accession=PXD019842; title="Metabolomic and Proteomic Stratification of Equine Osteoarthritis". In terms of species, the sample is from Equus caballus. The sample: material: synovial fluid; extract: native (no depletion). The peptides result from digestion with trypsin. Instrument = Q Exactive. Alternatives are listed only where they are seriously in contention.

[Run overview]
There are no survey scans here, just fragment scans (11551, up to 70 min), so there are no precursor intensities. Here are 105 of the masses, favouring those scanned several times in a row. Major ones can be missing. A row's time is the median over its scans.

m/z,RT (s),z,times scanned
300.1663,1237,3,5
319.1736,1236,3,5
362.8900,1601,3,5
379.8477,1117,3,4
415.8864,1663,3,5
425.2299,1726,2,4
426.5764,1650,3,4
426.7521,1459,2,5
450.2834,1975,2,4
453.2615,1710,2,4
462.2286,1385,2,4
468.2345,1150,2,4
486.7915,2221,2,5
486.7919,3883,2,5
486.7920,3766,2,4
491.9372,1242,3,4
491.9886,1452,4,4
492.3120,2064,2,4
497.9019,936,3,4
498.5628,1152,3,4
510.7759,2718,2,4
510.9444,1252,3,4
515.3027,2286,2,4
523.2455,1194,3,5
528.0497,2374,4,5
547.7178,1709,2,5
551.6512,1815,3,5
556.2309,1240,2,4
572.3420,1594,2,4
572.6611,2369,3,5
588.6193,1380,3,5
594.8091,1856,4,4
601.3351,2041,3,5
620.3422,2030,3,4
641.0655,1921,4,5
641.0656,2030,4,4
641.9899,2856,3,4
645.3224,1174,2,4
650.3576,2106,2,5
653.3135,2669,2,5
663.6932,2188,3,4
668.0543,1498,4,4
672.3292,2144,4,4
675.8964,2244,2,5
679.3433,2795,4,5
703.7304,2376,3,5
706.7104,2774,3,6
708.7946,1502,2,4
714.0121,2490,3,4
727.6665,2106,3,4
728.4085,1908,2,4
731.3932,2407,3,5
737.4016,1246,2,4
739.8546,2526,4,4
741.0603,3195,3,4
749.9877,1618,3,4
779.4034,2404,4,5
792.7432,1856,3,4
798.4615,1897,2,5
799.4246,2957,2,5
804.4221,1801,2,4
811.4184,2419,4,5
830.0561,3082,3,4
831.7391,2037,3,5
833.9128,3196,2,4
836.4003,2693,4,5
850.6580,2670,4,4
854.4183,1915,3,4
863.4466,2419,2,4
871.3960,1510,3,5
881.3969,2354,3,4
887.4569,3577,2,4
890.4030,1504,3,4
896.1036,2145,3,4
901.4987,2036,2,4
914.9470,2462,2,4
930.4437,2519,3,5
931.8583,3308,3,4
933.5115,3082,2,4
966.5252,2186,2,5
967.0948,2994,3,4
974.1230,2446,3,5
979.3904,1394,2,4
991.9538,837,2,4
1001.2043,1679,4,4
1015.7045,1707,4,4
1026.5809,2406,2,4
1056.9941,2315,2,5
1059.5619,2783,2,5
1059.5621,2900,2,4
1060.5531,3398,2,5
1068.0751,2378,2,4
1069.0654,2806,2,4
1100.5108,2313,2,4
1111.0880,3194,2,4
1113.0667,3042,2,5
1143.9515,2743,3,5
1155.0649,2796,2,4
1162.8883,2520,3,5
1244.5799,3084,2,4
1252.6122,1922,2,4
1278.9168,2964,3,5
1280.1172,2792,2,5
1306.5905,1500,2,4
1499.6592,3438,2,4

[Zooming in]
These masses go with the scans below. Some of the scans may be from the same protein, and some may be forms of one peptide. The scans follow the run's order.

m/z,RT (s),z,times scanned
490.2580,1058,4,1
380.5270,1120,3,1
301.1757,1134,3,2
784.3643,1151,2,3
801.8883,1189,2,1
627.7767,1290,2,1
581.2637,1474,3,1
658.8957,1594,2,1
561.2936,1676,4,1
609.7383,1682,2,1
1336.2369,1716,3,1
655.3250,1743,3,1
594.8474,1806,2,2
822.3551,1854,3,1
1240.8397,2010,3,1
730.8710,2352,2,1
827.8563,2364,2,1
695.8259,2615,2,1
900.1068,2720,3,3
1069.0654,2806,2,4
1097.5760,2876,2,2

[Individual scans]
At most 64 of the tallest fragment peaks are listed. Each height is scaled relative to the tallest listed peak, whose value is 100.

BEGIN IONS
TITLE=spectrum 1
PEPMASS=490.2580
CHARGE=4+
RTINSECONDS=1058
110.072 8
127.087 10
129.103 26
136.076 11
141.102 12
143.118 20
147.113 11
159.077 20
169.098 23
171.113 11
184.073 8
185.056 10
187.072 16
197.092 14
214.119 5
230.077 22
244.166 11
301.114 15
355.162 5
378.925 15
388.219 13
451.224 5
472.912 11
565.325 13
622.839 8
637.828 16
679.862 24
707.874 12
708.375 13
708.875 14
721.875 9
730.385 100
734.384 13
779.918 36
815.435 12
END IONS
Identified fragments: nothing assigned
Possible sequences: no peptide assigned

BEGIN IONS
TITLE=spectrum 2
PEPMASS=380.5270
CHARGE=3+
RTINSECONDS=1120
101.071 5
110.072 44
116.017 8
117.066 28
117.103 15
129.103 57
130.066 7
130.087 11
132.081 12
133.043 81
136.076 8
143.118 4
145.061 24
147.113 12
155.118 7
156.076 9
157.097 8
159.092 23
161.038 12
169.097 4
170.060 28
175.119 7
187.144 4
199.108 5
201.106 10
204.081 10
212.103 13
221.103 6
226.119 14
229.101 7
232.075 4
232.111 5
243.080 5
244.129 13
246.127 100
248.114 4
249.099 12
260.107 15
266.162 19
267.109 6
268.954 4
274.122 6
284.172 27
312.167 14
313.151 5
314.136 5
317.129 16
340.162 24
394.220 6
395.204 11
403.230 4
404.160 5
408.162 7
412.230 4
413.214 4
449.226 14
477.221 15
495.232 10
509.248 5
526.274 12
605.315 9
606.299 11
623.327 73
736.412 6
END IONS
Identified fragments:
y1	147.113
y2	284.172
y3	412.230
y4	526.274
y5	623.327
y5++	312.167
y6	736.412
b2	145.061
b3	244.129
b4	404.160
y1-H2O	129.103
y1-NH3	130.087
y2-H2O	266.162
y3-H2O	394.220
y3-NH3	395.204
y4-NH3	509.248
y5-NH3	606.299
b3-H2O	226.119
a2	117.066
internal GVC(cam)	317.129
internal PNQ	340.162
internal PNQH	477.221
Q immonium	101.071
H immonium	110.072
C(cam) immonium	133.043
Possible sequences:
  SGVC(cam)IPNQHK 99%
From: Complement factor I (CFI, A0A9L0RE17)

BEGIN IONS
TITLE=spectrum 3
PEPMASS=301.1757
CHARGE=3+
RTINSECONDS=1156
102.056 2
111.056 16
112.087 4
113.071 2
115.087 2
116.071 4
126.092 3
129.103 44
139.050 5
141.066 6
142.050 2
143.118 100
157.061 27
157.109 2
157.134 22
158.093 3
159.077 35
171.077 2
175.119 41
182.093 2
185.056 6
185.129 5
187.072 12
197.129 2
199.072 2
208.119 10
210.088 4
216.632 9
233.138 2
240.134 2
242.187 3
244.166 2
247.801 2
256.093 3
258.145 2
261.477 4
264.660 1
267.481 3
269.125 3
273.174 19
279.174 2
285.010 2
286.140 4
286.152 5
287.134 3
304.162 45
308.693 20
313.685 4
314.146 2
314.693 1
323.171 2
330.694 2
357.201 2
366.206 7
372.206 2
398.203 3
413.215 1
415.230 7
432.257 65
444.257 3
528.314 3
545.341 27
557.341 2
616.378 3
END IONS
Identified fragments:
y3	432.257
y3++	216.632
y4	545.341
y4++	273.174
y5	616.378
y5++	308.693
b3	286.140
b6++	313.685
y3-NH3	415.230
y3-NH3++	208.119
y4-NH3	528.314
y4-NH3++	264.660
a2	129.103
a3	258.145
E immonium	102.056
R-NH3 immonium	112.087
Possible sequences:
  VGEAIREK 45%
  VGEALREK 45%
I/L variants: identical fragment masses.
From: a variant or close relative of Aldo-keto reductase family 1 member B1 (AKR1B1, A0A3Q2HCD2)

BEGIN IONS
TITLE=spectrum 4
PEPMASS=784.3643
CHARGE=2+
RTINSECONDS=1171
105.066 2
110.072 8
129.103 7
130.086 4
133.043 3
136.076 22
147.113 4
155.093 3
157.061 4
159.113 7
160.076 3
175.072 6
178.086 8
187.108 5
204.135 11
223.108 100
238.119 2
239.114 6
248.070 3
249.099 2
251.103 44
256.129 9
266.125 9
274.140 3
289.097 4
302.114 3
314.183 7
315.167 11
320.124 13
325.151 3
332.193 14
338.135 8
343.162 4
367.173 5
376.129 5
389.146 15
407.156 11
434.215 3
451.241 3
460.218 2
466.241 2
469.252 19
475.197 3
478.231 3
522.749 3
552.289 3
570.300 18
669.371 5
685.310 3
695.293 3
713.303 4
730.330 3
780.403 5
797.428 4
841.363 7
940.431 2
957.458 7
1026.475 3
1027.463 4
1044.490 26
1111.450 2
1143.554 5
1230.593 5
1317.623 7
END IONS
Identified fragments:
y1	147.113
y2	204.135
y3	332.193
y4	469.252
y5	570.300
y6	669.371
y7	797.428
y8	957.458
y9	1044.490
y9++	522.749
y10	1143.554
y11	1230.593
y12	1317.623
b2	251.103
b3	338.135
y1-H2O	129.103
y1-NH3	130.086
y2-NH3	187.108
y3-H2O	314.183
y3-NH3	315.167
y4-H2O	451.241
y5-H2O	552.289
y7-NH3	780.403
y8-NH3	940.431
y9-H2O	1026.475
y9-NH3	1027.463
b3-H2O	320.124
b4-H2O	407.156
a2	223.108
internal SS-H2O	157.061
internal SS	175.072
internal TH	239.114
internal SC(cam)	248.070
internal SSV-H2O	256.129
internal HQ	266.125
internal SSV	274.140
internal C(cam)Q	289.097
internal THQ	367.173
internal SC(cam)Q	376.129
internal QVTH	466.241
internal VSC(cam)Q	475.197
H immonium	110.072
C(cam) immonium	133.043
Y immonium	136.076
Possible sequences:
  SYSSVSC(cam)QVTHQGK 99%
From: Immmunoglobulin lambda light chain variable region (IGL, A0A0A1E3X3)

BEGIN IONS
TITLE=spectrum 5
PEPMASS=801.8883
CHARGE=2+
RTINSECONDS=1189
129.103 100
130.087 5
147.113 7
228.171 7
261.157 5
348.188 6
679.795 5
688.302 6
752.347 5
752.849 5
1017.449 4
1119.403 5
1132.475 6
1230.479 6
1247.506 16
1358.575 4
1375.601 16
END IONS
Identified fragments:
y1	147.113
y2	261.157
y3	348.188
y8	1017.449
y9	1132.475
y10	1247.506
y11	1375.601
y11++	688.302
y12++	752.347
b2	228.171
y1-H2O	129.103
y1-NH3	130.087
y10-NH3	1230.479
y11-NH3	1358.575
y11-NH3++	679.795
y12++ iso1	752.849
Possible sequences:
  VKKDDEEFIESNK + a sodium ion in place of a proton (+21.982 Da) (site open) 90%
From: Ceruloplasmin (CP, F6PQ46)

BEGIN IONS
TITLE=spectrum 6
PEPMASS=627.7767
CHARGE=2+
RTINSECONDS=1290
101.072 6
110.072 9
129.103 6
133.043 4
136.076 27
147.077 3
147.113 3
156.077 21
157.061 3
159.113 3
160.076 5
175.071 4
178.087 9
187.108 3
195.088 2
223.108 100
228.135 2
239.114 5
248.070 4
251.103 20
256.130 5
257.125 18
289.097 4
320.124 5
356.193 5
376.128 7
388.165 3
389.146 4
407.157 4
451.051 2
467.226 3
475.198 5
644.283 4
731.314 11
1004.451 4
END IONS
Relative to scan 4, the neutral mass is about 313.18 Da lighter. Recurring here: scan 4's b2. Moved by the same mass: scan 4's y4 to 156.077 (y1 here), y5 to 257.125 (y2 here), y6 to 356.193 (y3 here), y8 to 644.283 (y5 here), y9 to 731.314 (y6 here).
Identified fragments:
y1	156.077
y2	257.125
y3	356.193
y5	644.283
y6	731.314
y9	1004.451
b2	251.103
y2-H2O	239.114
y4-NH3	467.226
b3-H2O	320.124
b4-H2O	407.157
a2	223.108
internal SS-CO	147.077
internal SS-H2O	157.061
internal SV-CO	159.113
internal SS	175.071
internal SV	187.108
internal QV	228.135
internal SC(cam)	248.070
internal C(cam)Q	289.097
internal SC(cam)Q	376.128
internal C(cam)QV	388.165
internal VSC(cam)Q	475.198
Q immonium	101.072
H immonium	110.072
C(cam) immonium	133.043
Y immonium	136.076
Possible sequences:
  SYSSVSC(cam)QVTH 99%
From: Immmunoglobulin lambda light chain variable region (IGL, A0A0A1E3X3)

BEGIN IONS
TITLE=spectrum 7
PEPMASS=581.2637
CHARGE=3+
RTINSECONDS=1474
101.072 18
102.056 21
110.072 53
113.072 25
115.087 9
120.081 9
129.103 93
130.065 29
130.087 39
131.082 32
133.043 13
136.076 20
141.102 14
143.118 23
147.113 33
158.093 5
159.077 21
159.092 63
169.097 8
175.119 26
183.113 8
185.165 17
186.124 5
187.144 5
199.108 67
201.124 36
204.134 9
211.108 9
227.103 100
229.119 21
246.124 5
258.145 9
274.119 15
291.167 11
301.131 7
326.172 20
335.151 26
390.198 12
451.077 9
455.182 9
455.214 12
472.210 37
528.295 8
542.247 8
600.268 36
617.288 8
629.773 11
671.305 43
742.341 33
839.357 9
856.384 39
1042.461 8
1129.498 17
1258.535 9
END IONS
Identified fragments:
y1	175.119
y2	335.151
y3	472.210
y4	600.268
y5	671.305
y6	742.341
y7	856.384
y8	1042.461
y9	1129.498
y10	1258.535
y10++	629.773
b2	159.077
y1-NH3	158.093
y3-NH3	455.182
y7-NH3	839.357
a2	131.082
internal PEV	326.172
internal PEVE	455.214
internal PEVES	542.247
Q immonium	101.072
E immonium	102.056
H immonium	110.072
C(cam) immonium	133.043
W immonium	159.092
Possible sequences:
  GTPEVESWNAAQHC(cam)R 99%
From: Extracellular matrix protein 1 (ECM1, F6QYS3)

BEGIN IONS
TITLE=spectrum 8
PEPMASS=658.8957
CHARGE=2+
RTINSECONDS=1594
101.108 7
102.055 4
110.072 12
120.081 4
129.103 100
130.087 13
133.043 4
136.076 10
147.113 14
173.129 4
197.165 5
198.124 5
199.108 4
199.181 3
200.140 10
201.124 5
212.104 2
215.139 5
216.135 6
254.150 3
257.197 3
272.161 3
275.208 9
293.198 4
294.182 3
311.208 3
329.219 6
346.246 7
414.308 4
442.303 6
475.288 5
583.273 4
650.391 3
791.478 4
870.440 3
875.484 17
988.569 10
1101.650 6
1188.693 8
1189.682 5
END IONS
Identified fragments:
y1	147.113
y2	275.208
y3	346.246
y4	475.288
y8	875.484
y9	988.569
y10	1101.650
y11	1188.693
b2	216.135
b3	329.219
b4	442.303
y1-H2O	129.103
y1-NH3	130.087
y2-H2O	257.197
b2-H2O	198.124
b2-NH3	199.108
b3-H2O	311.208
a1	101.108
a4	414.308
internal LGT-H2O	254.150
internal LGT	272.161
E immonium	102.055
Possible sequences:
  KSLLGTLEEAKK 99%
From: Clusterin (CLU, Q29482)

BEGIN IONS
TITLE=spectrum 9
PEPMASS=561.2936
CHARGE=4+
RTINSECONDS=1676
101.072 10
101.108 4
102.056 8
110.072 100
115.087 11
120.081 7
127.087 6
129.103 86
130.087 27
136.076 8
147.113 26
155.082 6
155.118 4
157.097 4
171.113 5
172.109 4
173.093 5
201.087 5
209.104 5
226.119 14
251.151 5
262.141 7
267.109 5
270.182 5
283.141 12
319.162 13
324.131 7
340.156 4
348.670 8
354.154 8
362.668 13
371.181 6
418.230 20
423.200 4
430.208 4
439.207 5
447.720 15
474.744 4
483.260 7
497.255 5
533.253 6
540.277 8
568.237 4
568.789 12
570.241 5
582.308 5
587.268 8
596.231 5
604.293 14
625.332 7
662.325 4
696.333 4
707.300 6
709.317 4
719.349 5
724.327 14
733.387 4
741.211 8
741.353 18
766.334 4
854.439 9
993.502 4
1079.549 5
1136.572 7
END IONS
Identified fragments:
y1	147.113
y2	262.141
y3	319.162
y4	418.230
y5	533.253
y6	604.293
y7	741.353
y7++	371.181
y8	854.439
y10	1079.549
y10++	540.277
y11	1136.572
y11++	568.789
y12++	625.332
b5	587.268
b6	724.327
b6++	362.668
b8++	447.720
b9	993.502
b9++	497.255
b11++	582.308
y1-H2O	129.103
y1-NH3	130.087
b5-NH3	570.241
b6-NH3	707.300
b6-NH3++	354.154
b8-NH3++	439.207
a1	101.108
a6	696.333
internal GP-CO	127.087
internal GP	155.082
internal GV	157.097
internal LG	171.113
internal AE-CO	173.093
internal AE	201.087
internal HA	209.104
internal PQ	226.119
internal HL	251.151
internal EH	267.109
internal LGV	270.182
internal GPQ	283.141
internal HAD	324.131
internal HADV	423.200
internal PQLHAD	662.325
Q immonium	101.072
E immonium	102.056
H immonium	110.072
Possible sequences:
  KAEEEHLGVLGPQLHADVGDK 99%
From: Ceruloplasmin (CP, F6PQ46)

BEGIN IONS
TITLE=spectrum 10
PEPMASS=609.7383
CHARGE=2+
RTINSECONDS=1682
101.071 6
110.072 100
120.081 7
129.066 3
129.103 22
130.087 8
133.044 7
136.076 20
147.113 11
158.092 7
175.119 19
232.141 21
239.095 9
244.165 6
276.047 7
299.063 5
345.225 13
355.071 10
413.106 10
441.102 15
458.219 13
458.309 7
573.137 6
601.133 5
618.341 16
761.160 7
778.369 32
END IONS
Identified fragments:
y1	175.119
y2	232.141
y3	345.225
y4	458.309
y5	618.341
y6	778.369
y7++	458.219
b3	441.102
b4	601.133
b5	761.160
y1-NH3	158.092
a2	276.047
a3	413.106
a4	573.137
H immonium	110.072
C(cam) immonium	133.044
Possible sequences:
  C(pyrocam)C(cam)HC(cam)C(cam)LLGR 90%
From: Fibulin-1 (FBLN1, A0A3Q2GXX5)

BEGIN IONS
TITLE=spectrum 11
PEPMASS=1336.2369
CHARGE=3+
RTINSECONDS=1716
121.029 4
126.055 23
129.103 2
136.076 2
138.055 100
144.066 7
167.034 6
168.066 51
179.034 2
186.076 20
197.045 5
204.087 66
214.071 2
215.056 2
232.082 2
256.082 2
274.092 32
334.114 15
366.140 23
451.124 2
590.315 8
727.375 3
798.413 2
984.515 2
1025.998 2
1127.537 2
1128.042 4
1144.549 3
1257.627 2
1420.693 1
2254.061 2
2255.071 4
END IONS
Identified fragments:
y6	590.315
y7	727.375
y8	798.413
y10	984.515
y11	1144.549
y12	1257.627
y13	1420.693
y1-H2O	129.103
oxonium HexNAc fragment	138.055
oxonium HexNAc fragment	144.066
oxonium HexNAc-2H2O	168.066
oxonium HexNAc-H2O	186.076
oxonium HexNAc	204.087
oxonium HexHexNAc	366.140
Y0++	1025.998
Y1	2254.061
Y immonium	136.076
Y1 iso1	2255.071
Possible sequences:
  SSLNQTYIC(cam)SVAHPASSTK with an N-glycan of about 1956 Da, composition not settled 90%
From: Immunoglobulin heavy constant mu (IGHM, H9GZQ9)

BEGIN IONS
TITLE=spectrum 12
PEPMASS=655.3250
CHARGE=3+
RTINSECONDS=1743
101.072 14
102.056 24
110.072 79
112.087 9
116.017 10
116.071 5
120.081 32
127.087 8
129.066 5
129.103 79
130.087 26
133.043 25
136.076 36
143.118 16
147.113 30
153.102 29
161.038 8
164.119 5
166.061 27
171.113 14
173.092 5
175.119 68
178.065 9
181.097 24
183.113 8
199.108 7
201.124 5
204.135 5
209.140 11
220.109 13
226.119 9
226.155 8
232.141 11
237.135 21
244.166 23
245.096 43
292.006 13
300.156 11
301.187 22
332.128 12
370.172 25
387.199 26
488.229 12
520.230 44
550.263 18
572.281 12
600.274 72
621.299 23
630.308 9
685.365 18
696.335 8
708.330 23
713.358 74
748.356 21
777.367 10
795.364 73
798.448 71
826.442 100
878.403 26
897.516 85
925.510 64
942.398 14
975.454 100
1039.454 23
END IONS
Identified fragments:
y1	175.119
y3	387.199
y4	550.263
y5	621.299
y6	708.330
y7	795.364
y8	942.398
y9	1039.454
y9++	520.230
b5	600.274
b6	713.358
b7	826.442
b8	925.510
y3-NH3	370.172
y8-CH4SO	878.403
y9-CH4SO	975.454
y9-CH4SO++	488.229
b6-NH3	696.335
a5	572.281
a6	685.365
a7	798.448
a8	897.516
internal PM(ox)S	332.128
Q immonium	101.072
E immonium	102.056
R-NH3 immonium	112.087
Y immonium	136.076
Possible sequences:
  RGEQELLVPM(ox)SSAYPDR 99%
From: Alpha-1-B glycoprotein (A1BG, F6VJR6)

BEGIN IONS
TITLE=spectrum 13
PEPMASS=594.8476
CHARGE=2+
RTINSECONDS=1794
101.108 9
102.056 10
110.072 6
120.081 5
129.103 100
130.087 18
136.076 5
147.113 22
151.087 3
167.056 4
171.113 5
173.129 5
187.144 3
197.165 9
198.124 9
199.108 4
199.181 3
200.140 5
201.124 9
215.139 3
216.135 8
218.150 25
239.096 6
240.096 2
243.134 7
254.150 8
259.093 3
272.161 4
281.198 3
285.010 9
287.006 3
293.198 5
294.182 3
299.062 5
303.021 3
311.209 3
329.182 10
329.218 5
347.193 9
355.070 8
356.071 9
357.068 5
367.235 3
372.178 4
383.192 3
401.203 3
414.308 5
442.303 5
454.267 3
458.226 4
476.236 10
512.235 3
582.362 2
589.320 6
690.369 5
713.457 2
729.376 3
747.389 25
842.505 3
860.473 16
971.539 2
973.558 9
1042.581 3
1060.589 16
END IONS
Against scan 8, the neutral mass is about 128.10 Da lighter. Recurring here: scan 8's b2, b3, b4 and y1. Moved by the same mass: scan 8's y3 to 218.150 (y2 here), y4 to 347.193 (y3 here), y8 to 747.389 (y7 here), y9 to 860.473 (y8 here), y10 to 973.558 (y9 here).
Identified fragments:
y1	147.113
y2	218.150
y3	347.193
y4	476.236
y5	589.320
y6	690.369
y7	747.389
y8	860.473
y9	973.558
y10	1060.589
b2	216.135
b3	329.218
b4	442.303
b7	713.457
b8	842.505
b9	971.539
b10	1042.581
y1-H2O	129.103
y1-NH3	130.087
y2-H2O	200.140
y2-NH3	201.124
y3-H2O	329.182
y4-H2O	458.226
y7-H2O	729.376
b2-H2O	198.124
b2-NH3	199.108
b3-H2O	311.209
b6-H2O	582.362
a1	101.108
a4	414.308
internal LG	171.113
internal TL-CO	187.144
internal TL	215.139
internal LE	243.134
internal LGT-H2O	254.150
internal EE	259.093
internal LGT	272.161
internal LEE	372.178
internal GTLE	401.203
E immonium	102.056
Possible sequences:
  KSLLGTLEEAK 99%
From: Clusterin (CLU, Q29482)

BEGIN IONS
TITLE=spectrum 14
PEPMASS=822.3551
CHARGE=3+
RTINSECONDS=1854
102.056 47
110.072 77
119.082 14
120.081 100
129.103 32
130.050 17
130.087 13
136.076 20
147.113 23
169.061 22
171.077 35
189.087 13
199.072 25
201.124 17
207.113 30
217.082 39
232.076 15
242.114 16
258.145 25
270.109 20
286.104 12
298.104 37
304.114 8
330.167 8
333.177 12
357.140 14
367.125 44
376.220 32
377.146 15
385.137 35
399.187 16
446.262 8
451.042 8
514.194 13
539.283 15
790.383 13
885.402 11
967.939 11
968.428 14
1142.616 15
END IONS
Identified fragments:
y1	147.113
y3	376.220
y4	539.283
y6	790.383
b2	169.061
b3	298.104
b4	385.137
y1-H2O	129.103
y1-NH3	130.087
y2-NH3	258.145
b4-H2O	367.125
b5-H2O	514.194
a3	270.109
a4	357.140
internal ES-CO	189.087
internal ES-H2O	199.072
internal ES	217.082
internal C(cam)A	232.076
E immonium	102.056
H immonium	110.072
F immonium	120.081
Y immonium	136.076
Possible sequences:
  Q(-nh3)GESFTC(cam)AVM(ox)HEAVENHYTQK 35%
From: Immunoglobulin heavy constant mu (IGHM, H9GZQ9), if the peptide is right

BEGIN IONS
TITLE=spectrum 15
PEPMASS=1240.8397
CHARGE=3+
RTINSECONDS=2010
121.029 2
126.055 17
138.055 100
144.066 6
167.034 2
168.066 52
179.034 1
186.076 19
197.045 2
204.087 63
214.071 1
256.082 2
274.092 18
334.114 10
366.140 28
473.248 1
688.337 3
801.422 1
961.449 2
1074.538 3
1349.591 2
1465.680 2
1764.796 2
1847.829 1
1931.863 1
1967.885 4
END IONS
Identified fragments:
y5	473.248
y8	688.337
y9	801.422
y10	961.449
y11	1074.538
y13	1349.591
oxonium HexNAc fragment	138.055
oxonium HexNAc fragment	144.066
oxonium HexNAc-2H2O	168.066
oxonium HexNAc-H2O	186.076
oxonium HexNAc	204.087
oxonium HexHexNAc	366.140
Y0	1764.796
Y1	1967.885
Possible sequences:
  NSTLC(cam)DLC(cam)IGSASGPGR carrying about 1956 Da of N-glycan of unsettled composition 90%
From: Transferrin (O97977)

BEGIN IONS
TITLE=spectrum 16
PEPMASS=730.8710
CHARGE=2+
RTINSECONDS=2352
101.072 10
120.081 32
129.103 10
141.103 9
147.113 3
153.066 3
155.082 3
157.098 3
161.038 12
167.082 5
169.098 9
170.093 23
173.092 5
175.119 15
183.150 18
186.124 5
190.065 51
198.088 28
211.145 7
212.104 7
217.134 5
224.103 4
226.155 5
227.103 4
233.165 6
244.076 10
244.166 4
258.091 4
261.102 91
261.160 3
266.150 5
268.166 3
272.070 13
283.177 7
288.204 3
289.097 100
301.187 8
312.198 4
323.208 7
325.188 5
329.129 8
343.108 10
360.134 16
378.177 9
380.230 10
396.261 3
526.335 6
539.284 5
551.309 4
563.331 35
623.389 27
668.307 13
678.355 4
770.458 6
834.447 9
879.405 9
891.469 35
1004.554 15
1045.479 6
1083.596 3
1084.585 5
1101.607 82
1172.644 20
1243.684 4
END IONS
Identified fragments:
y1	175.119
y2	288.204
y4	563.331
y5	678.355
y7	834.447
y8	891.469
y9	1004.554
y10	1101.607
y10++	551.309
y11	1172.644
y12	1243.684
b2	289.097
b3	360.134
b10	1045.479
y10-H2O	1083.596
y10-NH3	1084.585
a1	190.065
a2	261.102
internal GV-CO	129.103
internal AP-CO	141.103
internal GV	157.098
internal AP	169.098
internal PL-CO	183.150
internal PL	211.145
internal PLG	268.166
internal PLGG	325.188
internal PLGGVD	539.284
Q immonium	101.072
F immonium	120.081
Possible sequences:
  (cam)-C(cam)AAPLGGVDFQLR 70%
From: Alpha-1-B glycoprotein (A1BG, F6VJR6), if the peptide is right

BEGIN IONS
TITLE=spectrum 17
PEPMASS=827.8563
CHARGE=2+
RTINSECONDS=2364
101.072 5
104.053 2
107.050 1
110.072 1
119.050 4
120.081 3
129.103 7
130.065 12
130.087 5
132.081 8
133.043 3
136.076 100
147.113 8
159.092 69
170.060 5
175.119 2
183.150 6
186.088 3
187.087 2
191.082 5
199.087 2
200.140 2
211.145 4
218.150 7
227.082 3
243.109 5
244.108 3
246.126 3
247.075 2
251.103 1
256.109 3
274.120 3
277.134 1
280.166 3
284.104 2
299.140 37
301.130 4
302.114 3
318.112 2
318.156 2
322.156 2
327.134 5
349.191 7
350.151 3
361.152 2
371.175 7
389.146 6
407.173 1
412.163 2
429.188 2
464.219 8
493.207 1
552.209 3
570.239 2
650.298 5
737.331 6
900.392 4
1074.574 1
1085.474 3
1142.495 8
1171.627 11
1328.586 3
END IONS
Identified fragments:
y1	147.113
y2	218.150
y3	349.191
y4	464.219
y5	650.298
y6	737.331
y7	900.392
y9	1085.474
y10	1142.495
y11	1328.586
b2	327.134
b4	570.239
y1-H2O	129.103
y1-NH3	130.087
y2-H2O	200.140
a2	299.140
internal GQ	186.088
internal GGQ	243.109
internal WG	244.108
internal SW-CO	246.126
internal DM	247.075
internal YS	251.103
internal SW-H2O	256.109
internal SW	274.120
internal WGG	301.130
internal WD	302.114
internal DMA	318.112
internal YW-CO	322.156
internal YW	350.151
internal SWD	389.146
internal YWG	407.173
internal WGGQ	429.188
internal YSWD	552.209
Q immonium	101.072
M immonium	104.053
Y immonium	136.076
W immonium	159.092
Possible sequences:
  YYWGGQYSWDMAK 99%
From: Fibrinogen beta chain (FGB, F6PH38)

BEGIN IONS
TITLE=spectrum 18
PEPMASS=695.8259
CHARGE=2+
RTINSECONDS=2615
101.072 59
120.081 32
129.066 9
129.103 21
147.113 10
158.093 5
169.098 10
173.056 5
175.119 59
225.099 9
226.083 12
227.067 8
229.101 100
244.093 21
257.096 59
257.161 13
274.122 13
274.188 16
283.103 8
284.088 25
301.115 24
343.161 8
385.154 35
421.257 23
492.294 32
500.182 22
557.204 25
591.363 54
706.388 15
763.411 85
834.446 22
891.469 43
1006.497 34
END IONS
Identified fragments:
y1	175.119
y2	274.188
y3	421.257
y4	492.294
y5	591.363
y6	706.388
y7	763.411
y8	834.446
y9	891.469
y10	1006.497
b2	257.096
b3	385.154
b4	500.182
b5	557.204
y1-NH3	158.093
y2-NH3	257.161
a2	229.101
internal GA	129.066
internal DG	173.056
internal QD	244.093
internal QDG	301.115
internal AGDV	343.161
Q immonium	101.072
F immonium	120.081
Possible sequences:
  C(pyrocam)LQDGAGDVAFVR 75%
From: Transferrin (TF, F6PKE1), if the peptide is right

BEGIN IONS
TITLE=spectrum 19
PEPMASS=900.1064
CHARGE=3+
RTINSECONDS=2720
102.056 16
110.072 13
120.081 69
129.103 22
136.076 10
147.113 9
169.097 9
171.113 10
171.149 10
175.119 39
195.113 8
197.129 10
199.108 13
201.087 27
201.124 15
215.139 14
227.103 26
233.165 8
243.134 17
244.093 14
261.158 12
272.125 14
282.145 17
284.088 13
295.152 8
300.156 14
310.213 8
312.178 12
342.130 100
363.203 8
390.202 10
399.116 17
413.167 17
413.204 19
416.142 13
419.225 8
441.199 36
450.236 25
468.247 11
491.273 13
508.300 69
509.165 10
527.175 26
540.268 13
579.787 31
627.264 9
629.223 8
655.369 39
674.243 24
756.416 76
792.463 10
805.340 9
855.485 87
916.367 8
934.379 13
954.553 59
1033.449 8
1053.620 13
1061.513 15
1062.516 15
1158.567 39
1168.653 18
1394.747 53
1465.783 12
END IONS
Identified fragments:
y1	175.119
y2	312.178
y4	508.300
y5	655.369
y6	756.416
y7	855.485
y8	954.553
y9	1053.620
y10	1168.653
y12	1394.747
y13	1465.783
b7	805.340
b8	934.379
b9	1033.449
y2-NH3	295.152
y4-NH3	491.273
b3-H2O	284.088
b4-H2O	399.116
b5-H2O	527.175
b6-H2O	674.243
b8-H2O	916.367
a1	102.056
internal AP	169.097
internal VA	171.113
internal PV	197.129
internal PE-CO	199.108
internal AE	201.087
internal VT	201.124
internal LE-CO	215.139
internal PE	227.103
internal FL-CO	233.165
internal LE	243.134
internal DQ	244.093
internal FL	261.158
internal AEA	272.125
internal EVA-H2O	282.145
internal EVA	300.156
internal PED	342.130
internal FLE	390.202
internal APED	413.167
internal GDDQ	416.142
internal PEDV	441.199
internal PEDVV	540.268
H immonium	110.072
F immonium	120.081
Possible sequences:
  EGDDQFLEVAEAPEDVVVTFPVHR 99%
From: Alpha-1-B glycoprotein (A1BG, F6VJR6)

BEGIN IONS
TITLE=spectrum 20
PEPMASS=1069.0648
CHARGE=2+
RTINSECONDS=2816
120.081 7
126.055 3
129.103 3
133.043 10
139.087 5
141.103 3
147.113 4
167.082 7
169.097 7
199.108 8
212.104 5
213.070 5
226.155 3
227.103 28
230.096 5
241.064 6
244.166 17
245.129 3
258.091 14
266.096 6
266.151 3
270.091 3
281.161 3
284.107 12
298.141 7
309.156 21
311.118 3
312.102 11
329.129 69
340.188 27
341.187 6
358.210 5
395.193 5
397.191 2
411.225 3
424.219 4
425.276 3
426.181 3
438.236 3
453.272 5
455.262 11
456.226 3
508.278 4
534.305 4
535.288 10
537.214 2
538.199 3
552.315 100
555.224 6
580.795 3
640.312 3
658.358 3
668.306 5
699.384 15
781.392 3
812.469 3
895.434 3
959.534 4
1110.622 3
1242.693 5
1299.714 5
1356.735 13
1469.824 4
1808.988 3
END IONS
Identified fragments:
y1	147.113
y2	244.166
y3	358.210
y4	455.262
y5	552.315
y6	699.384
y7	812.469
y8	959.534
y11	1242.693
y12	1299.714
y13	1356.735
y14	1469.824
y17	1808.988
b2	258.091
b3	329.129
b4	426.181
b5	555.224
b6	668.306
b7	781.392
b9	895.434
y1-H2O	129.103
y2-H2O	226.155
y3-NH3	341.187
y4-NH3	438.236
y5-NH3	535.288
b3-H2O	311.118
b5-H2O	537.214
a1	133.043
a2	230.096
a6	640.312
internal PA-CO	141.103
internal PA	169.097
internal PE-CO	199.108
internal PN	212.104
internal PE	227.103
internal FP	245.129
internal PAP	266.151
internal APE	298.141
internal PPN	309.156
internal PEL	340.188
internal PAPE	395.193
internal APEL	411.225
internal PELL	453.272
internal FPPN	456.226
internal PAPEL	508.278
F immonium	120.081
Possible sequences:
  C(cam)PAPELLGGPSVFIFPPNPK 99%
From: Immunoglobulin heavy constant mu (IGHM, A0A3Q2I9S7)

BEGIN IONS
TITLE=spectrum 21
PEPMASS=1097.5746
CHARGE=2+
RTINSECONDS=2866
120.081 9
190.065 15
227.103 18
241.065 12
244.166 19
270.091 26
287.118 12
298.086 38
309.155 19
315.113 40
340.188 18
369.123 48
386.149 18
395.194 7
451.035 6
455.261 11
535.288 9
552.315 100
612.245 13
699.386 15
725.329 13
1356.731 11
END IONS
Identified fragments:
y2	244.166
y4	455.261
y5	552.315
y6	699.386
y13	1356.731
b2	315.113
b3	386.149
b5	612.245
b6	725.329
y5-NH3	535.288
a1	190.065
a2	287.118
internal PE	227.103
internal PPN	309.155
internal PEL	340.188
internal PAPE	395.194
F immonium	120.081
Possible sequences:
  (cam)-C(cam)PAPELLGGPSVFIFPPNPK 35%
From: Immunoglobulin heavy constant mu (IGHM, A0A3Q2I9S7), if the peptide is right

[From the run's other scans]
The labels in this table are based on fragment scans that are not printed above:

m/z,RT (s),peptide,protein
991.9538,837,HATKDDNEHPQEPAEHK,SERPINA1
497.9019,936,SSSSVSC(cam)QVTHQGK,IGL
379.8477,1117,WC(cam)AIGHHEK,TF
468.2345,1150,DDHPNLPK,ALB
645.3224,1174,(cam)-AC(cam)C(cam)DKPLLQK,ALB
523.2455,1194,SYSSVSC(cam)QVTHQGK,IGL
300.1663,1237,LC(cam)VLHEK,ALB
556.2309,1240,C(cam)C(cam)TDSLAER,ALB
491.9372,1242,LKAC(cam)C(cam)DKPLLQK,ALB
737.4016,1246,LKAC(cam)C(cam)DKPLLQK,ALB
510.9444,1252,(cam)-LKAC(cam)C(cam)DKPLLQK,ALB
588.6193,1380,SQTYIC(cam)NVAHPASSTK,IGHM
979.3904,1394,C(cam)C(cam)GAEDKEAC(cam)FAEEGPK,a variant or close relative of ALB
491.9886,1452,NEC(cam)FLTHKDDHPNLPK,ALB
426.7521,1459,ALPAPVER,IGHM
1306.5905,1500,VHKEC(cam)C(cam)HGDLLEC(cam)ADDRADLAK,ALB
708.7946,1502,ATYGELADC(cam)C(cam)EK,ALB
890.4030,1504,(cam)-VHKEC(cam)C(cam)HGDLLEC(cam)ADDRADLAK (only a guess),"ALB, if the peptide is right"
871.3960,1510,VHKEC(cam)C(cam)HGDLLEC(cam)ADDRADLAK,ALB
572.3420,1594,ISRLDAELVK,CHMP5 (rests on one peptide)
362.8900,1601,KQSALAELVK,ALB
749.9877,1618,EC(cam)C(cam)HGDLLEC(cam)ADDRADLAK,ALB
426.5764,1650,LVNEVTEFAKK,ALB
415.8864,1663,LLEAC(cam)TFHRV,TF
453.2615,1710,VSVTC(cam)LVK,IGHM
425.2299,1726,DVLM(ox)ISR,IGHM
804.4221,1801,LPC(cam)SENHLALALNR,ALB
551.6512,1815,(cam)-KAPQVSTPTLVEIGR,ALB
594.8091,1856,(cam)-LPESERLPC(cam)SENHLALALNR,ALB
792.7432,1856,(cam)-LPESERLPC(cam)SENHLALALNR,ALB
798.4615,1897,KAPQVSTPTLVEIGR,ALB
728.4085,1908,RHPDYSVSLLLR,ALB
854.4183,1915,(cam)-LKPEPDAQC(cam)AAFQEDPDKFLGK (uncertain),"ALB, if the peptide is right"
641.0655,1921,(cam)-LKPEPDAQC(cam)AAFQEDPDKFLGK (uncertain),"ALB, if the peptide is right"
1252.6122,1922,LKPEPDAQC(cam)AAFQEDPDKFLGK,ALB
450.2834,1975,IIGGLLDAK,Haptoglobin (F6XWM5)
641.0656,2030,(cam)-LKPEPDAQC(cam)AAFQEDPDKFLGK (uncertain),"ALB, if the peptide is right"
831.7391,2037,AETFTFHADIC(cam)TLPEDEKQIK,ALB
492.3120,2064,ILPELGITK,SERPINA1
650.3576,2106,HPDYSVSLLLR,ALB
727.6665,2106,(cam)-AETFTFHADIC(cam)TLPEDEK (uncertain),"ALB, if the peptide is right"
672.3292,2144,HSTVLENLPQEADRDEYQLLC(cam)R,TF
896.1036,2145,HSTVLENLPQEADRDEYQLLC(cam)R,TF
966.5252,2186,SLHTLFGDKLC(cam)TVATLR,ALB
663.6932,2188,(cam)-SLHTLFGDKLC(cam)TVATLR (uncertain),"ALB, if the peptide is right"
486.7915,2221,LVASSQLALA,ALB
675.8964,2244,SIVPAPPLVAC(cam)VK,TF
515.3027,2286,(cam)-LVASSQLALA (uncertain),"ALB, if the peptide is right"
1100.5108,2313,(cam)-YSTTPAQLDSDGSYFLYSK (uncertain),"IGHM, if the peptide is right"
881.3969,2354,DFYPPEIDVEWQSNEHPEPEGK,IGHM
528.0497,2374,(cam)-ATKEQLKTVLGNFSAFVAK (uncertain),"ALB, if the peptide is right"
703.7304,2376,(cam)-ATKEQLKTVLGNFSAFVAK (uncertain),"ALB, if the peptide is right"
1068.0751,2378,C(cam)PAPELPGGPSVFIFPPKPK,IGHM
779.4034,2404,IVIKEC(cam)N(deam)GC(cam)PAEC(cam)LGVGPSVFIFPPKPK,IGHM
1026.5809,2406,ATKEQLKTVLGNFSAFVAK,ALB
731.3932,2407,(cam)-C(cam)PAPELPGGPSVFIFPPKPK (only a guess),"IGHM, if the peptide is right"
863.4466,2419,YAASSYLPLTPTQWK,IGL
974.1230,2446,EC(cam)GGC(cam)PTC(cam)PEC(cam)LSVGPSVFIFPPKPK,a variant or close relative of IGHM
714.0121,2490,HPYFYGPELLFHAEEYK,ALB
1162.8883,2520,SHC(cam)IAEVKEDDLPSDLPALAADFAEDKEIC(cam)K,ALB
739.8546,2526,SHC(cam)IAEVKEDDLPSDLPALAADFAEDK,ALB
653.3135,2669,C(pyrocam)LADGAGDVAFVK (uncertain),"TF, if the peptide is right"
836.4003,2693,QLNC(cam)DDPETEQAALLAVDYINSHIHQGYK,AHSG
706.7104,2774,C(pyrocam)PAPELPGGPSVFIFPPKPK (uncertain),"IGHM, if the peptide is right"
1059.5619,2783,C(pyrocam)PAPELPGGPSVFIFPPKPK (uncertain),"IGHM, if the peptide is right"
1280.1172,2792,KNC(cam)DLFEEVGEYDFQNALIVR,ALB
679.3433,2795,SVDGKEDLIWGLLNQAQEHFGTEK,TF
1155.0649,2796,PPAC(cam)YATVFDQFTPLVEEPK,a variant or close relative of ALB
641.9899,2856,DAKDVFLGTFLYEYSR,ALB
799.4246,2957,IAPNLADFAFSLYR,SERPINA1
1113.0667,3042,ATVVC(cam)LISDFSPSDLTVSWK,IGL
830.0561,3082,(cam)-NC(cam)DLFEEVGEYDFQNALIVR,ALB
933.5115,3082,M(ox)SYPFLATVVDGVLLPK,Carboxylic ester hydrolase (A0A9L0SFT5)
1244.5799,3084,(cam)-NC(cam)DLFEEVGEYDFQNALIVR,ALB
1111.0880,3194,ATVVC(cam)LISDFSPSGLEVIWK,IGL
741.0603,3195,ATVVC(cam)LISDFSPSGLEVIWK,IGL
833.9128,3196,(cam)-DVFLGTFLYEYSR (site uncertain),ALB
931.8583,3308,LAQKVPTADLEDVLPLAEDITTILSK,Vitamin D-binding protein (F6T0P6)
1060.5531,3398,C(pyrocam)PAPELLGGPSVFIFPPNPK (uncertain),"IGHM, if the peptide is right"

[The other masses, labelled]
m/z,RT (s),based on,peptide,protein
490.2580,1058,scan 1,not assigned,-
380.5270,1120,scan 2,SGVC(cam)IPNQHK,CFI
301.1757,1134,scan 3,VGEAIREK (I or L uncertain),a variant or close relative of AKR1B1
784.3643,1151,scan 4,SYSSVSC(cam)QVTHQGK,IGL
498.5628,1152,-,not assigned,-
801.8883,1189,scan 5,"VKKDDEEFIESNK, carrying a sodium ion in place of a proton (+21.982 Da) at an undetermined site",Ceruloplasmin (F6PQ46)
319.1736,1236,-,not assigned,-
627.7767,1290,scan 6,SYSSVSC(cam)QVTH,IGL
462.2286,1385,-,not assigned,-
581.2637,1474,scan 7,GTPEVESWNAAQHC(cam)R,ECM1
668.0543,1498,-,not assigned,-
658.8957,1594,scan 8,KSLLGTLEEAKK,CLU
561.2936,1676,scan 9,KAEEEHLGVLGPQLHADVGDK,Ceruloplasmin (F6PQ46)
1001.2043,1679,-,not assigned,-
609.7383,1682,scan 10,C(pyrocam)C(cam)HC(cam)C(cam)LLGR,FBLN1
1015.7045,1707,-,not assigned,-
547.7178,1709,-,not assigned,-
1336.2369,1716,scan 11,"SSLNQTYIC(cam)SVAHPASSTK, glycosylated (about 1956 Da of glycan, composition uncertain)",IGHM
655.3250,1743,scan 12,RGEQELLVPM(ox)SSAYPDR,A1BG
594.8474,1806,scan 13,KSLLGTLEEAK,CLU
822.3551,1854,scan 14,Q(-nh3)GESFTC(cam)AVM(ox)HEAVENHYTQK (only a guess),"IGHM, if the peptide is right"
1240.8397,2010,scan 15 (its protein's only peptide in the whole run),NSTLC(cam)DLC(cam)IGSASGPGR carrying about 1956 Da of N-glycan of unsettled composition,Transferrin (O97977) (rests on one peptide)
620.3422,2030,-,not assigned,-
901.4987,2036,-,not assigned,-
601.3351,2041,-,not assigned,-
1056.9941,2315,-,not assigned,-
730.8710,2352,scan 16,(cam)-C(cam)AAPLGGVDFQLR (uncertain),"A1BG, if the peptide is right"
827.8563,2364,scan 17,YYWGGQYSWDMAK,FGB
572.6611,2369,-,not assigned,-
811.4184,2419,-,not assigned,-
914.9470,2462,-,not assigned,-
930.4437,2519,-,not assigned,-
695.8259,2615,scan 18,C(pyrocam)LQDGAGDVAFVR (uncertain),"Transferrin (F6PKE1), if the peptide is right"
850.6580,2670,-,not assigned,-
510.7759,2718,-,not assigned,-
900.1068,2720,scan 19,EGDDQFLEVAEAPEDVVVTFPVHR,A1BG
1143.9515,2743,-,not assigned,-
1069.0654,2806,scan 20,C(cam)PAPELLGGPSVFIFPPNPK,IGHM
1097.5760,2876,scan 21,(cam)-C(cam)PAPELLGGPSVFIFPPNPK (only a guess),"IGHM, if the peptide is right"
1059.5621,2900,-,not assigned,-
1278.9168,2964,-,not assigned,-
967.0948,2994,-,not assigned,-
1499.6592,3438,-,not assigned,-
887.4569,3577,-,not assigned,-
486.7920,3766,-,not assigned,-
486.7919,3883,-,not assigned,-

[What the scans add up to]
- Scans 4 and 6: 2 peptides of Immmunoglobulin lambda light chain variable region (IGL, A0A0A1E3X3). These scans cover residues 208-221 of its 222 residues.
- Scans 5 and 9: 2 peptides of Ceruloplasmin (CP, F6PQ46). These scans cover residues 799-819 and 943-955 of its 1066 residues.
- Scans 8 and 13: 2 peptides of Clusterin (CLU, Q29482). These scans cover residues 67-78 of its 449 residues.
- Scans 12 and 19: 2 peptides of Alpha-1-B glycoprotein (A1BG, F6VJR6). These scans cover residues 156-179 and 248-264 of its 506 residues. Scan 16 may belong here too.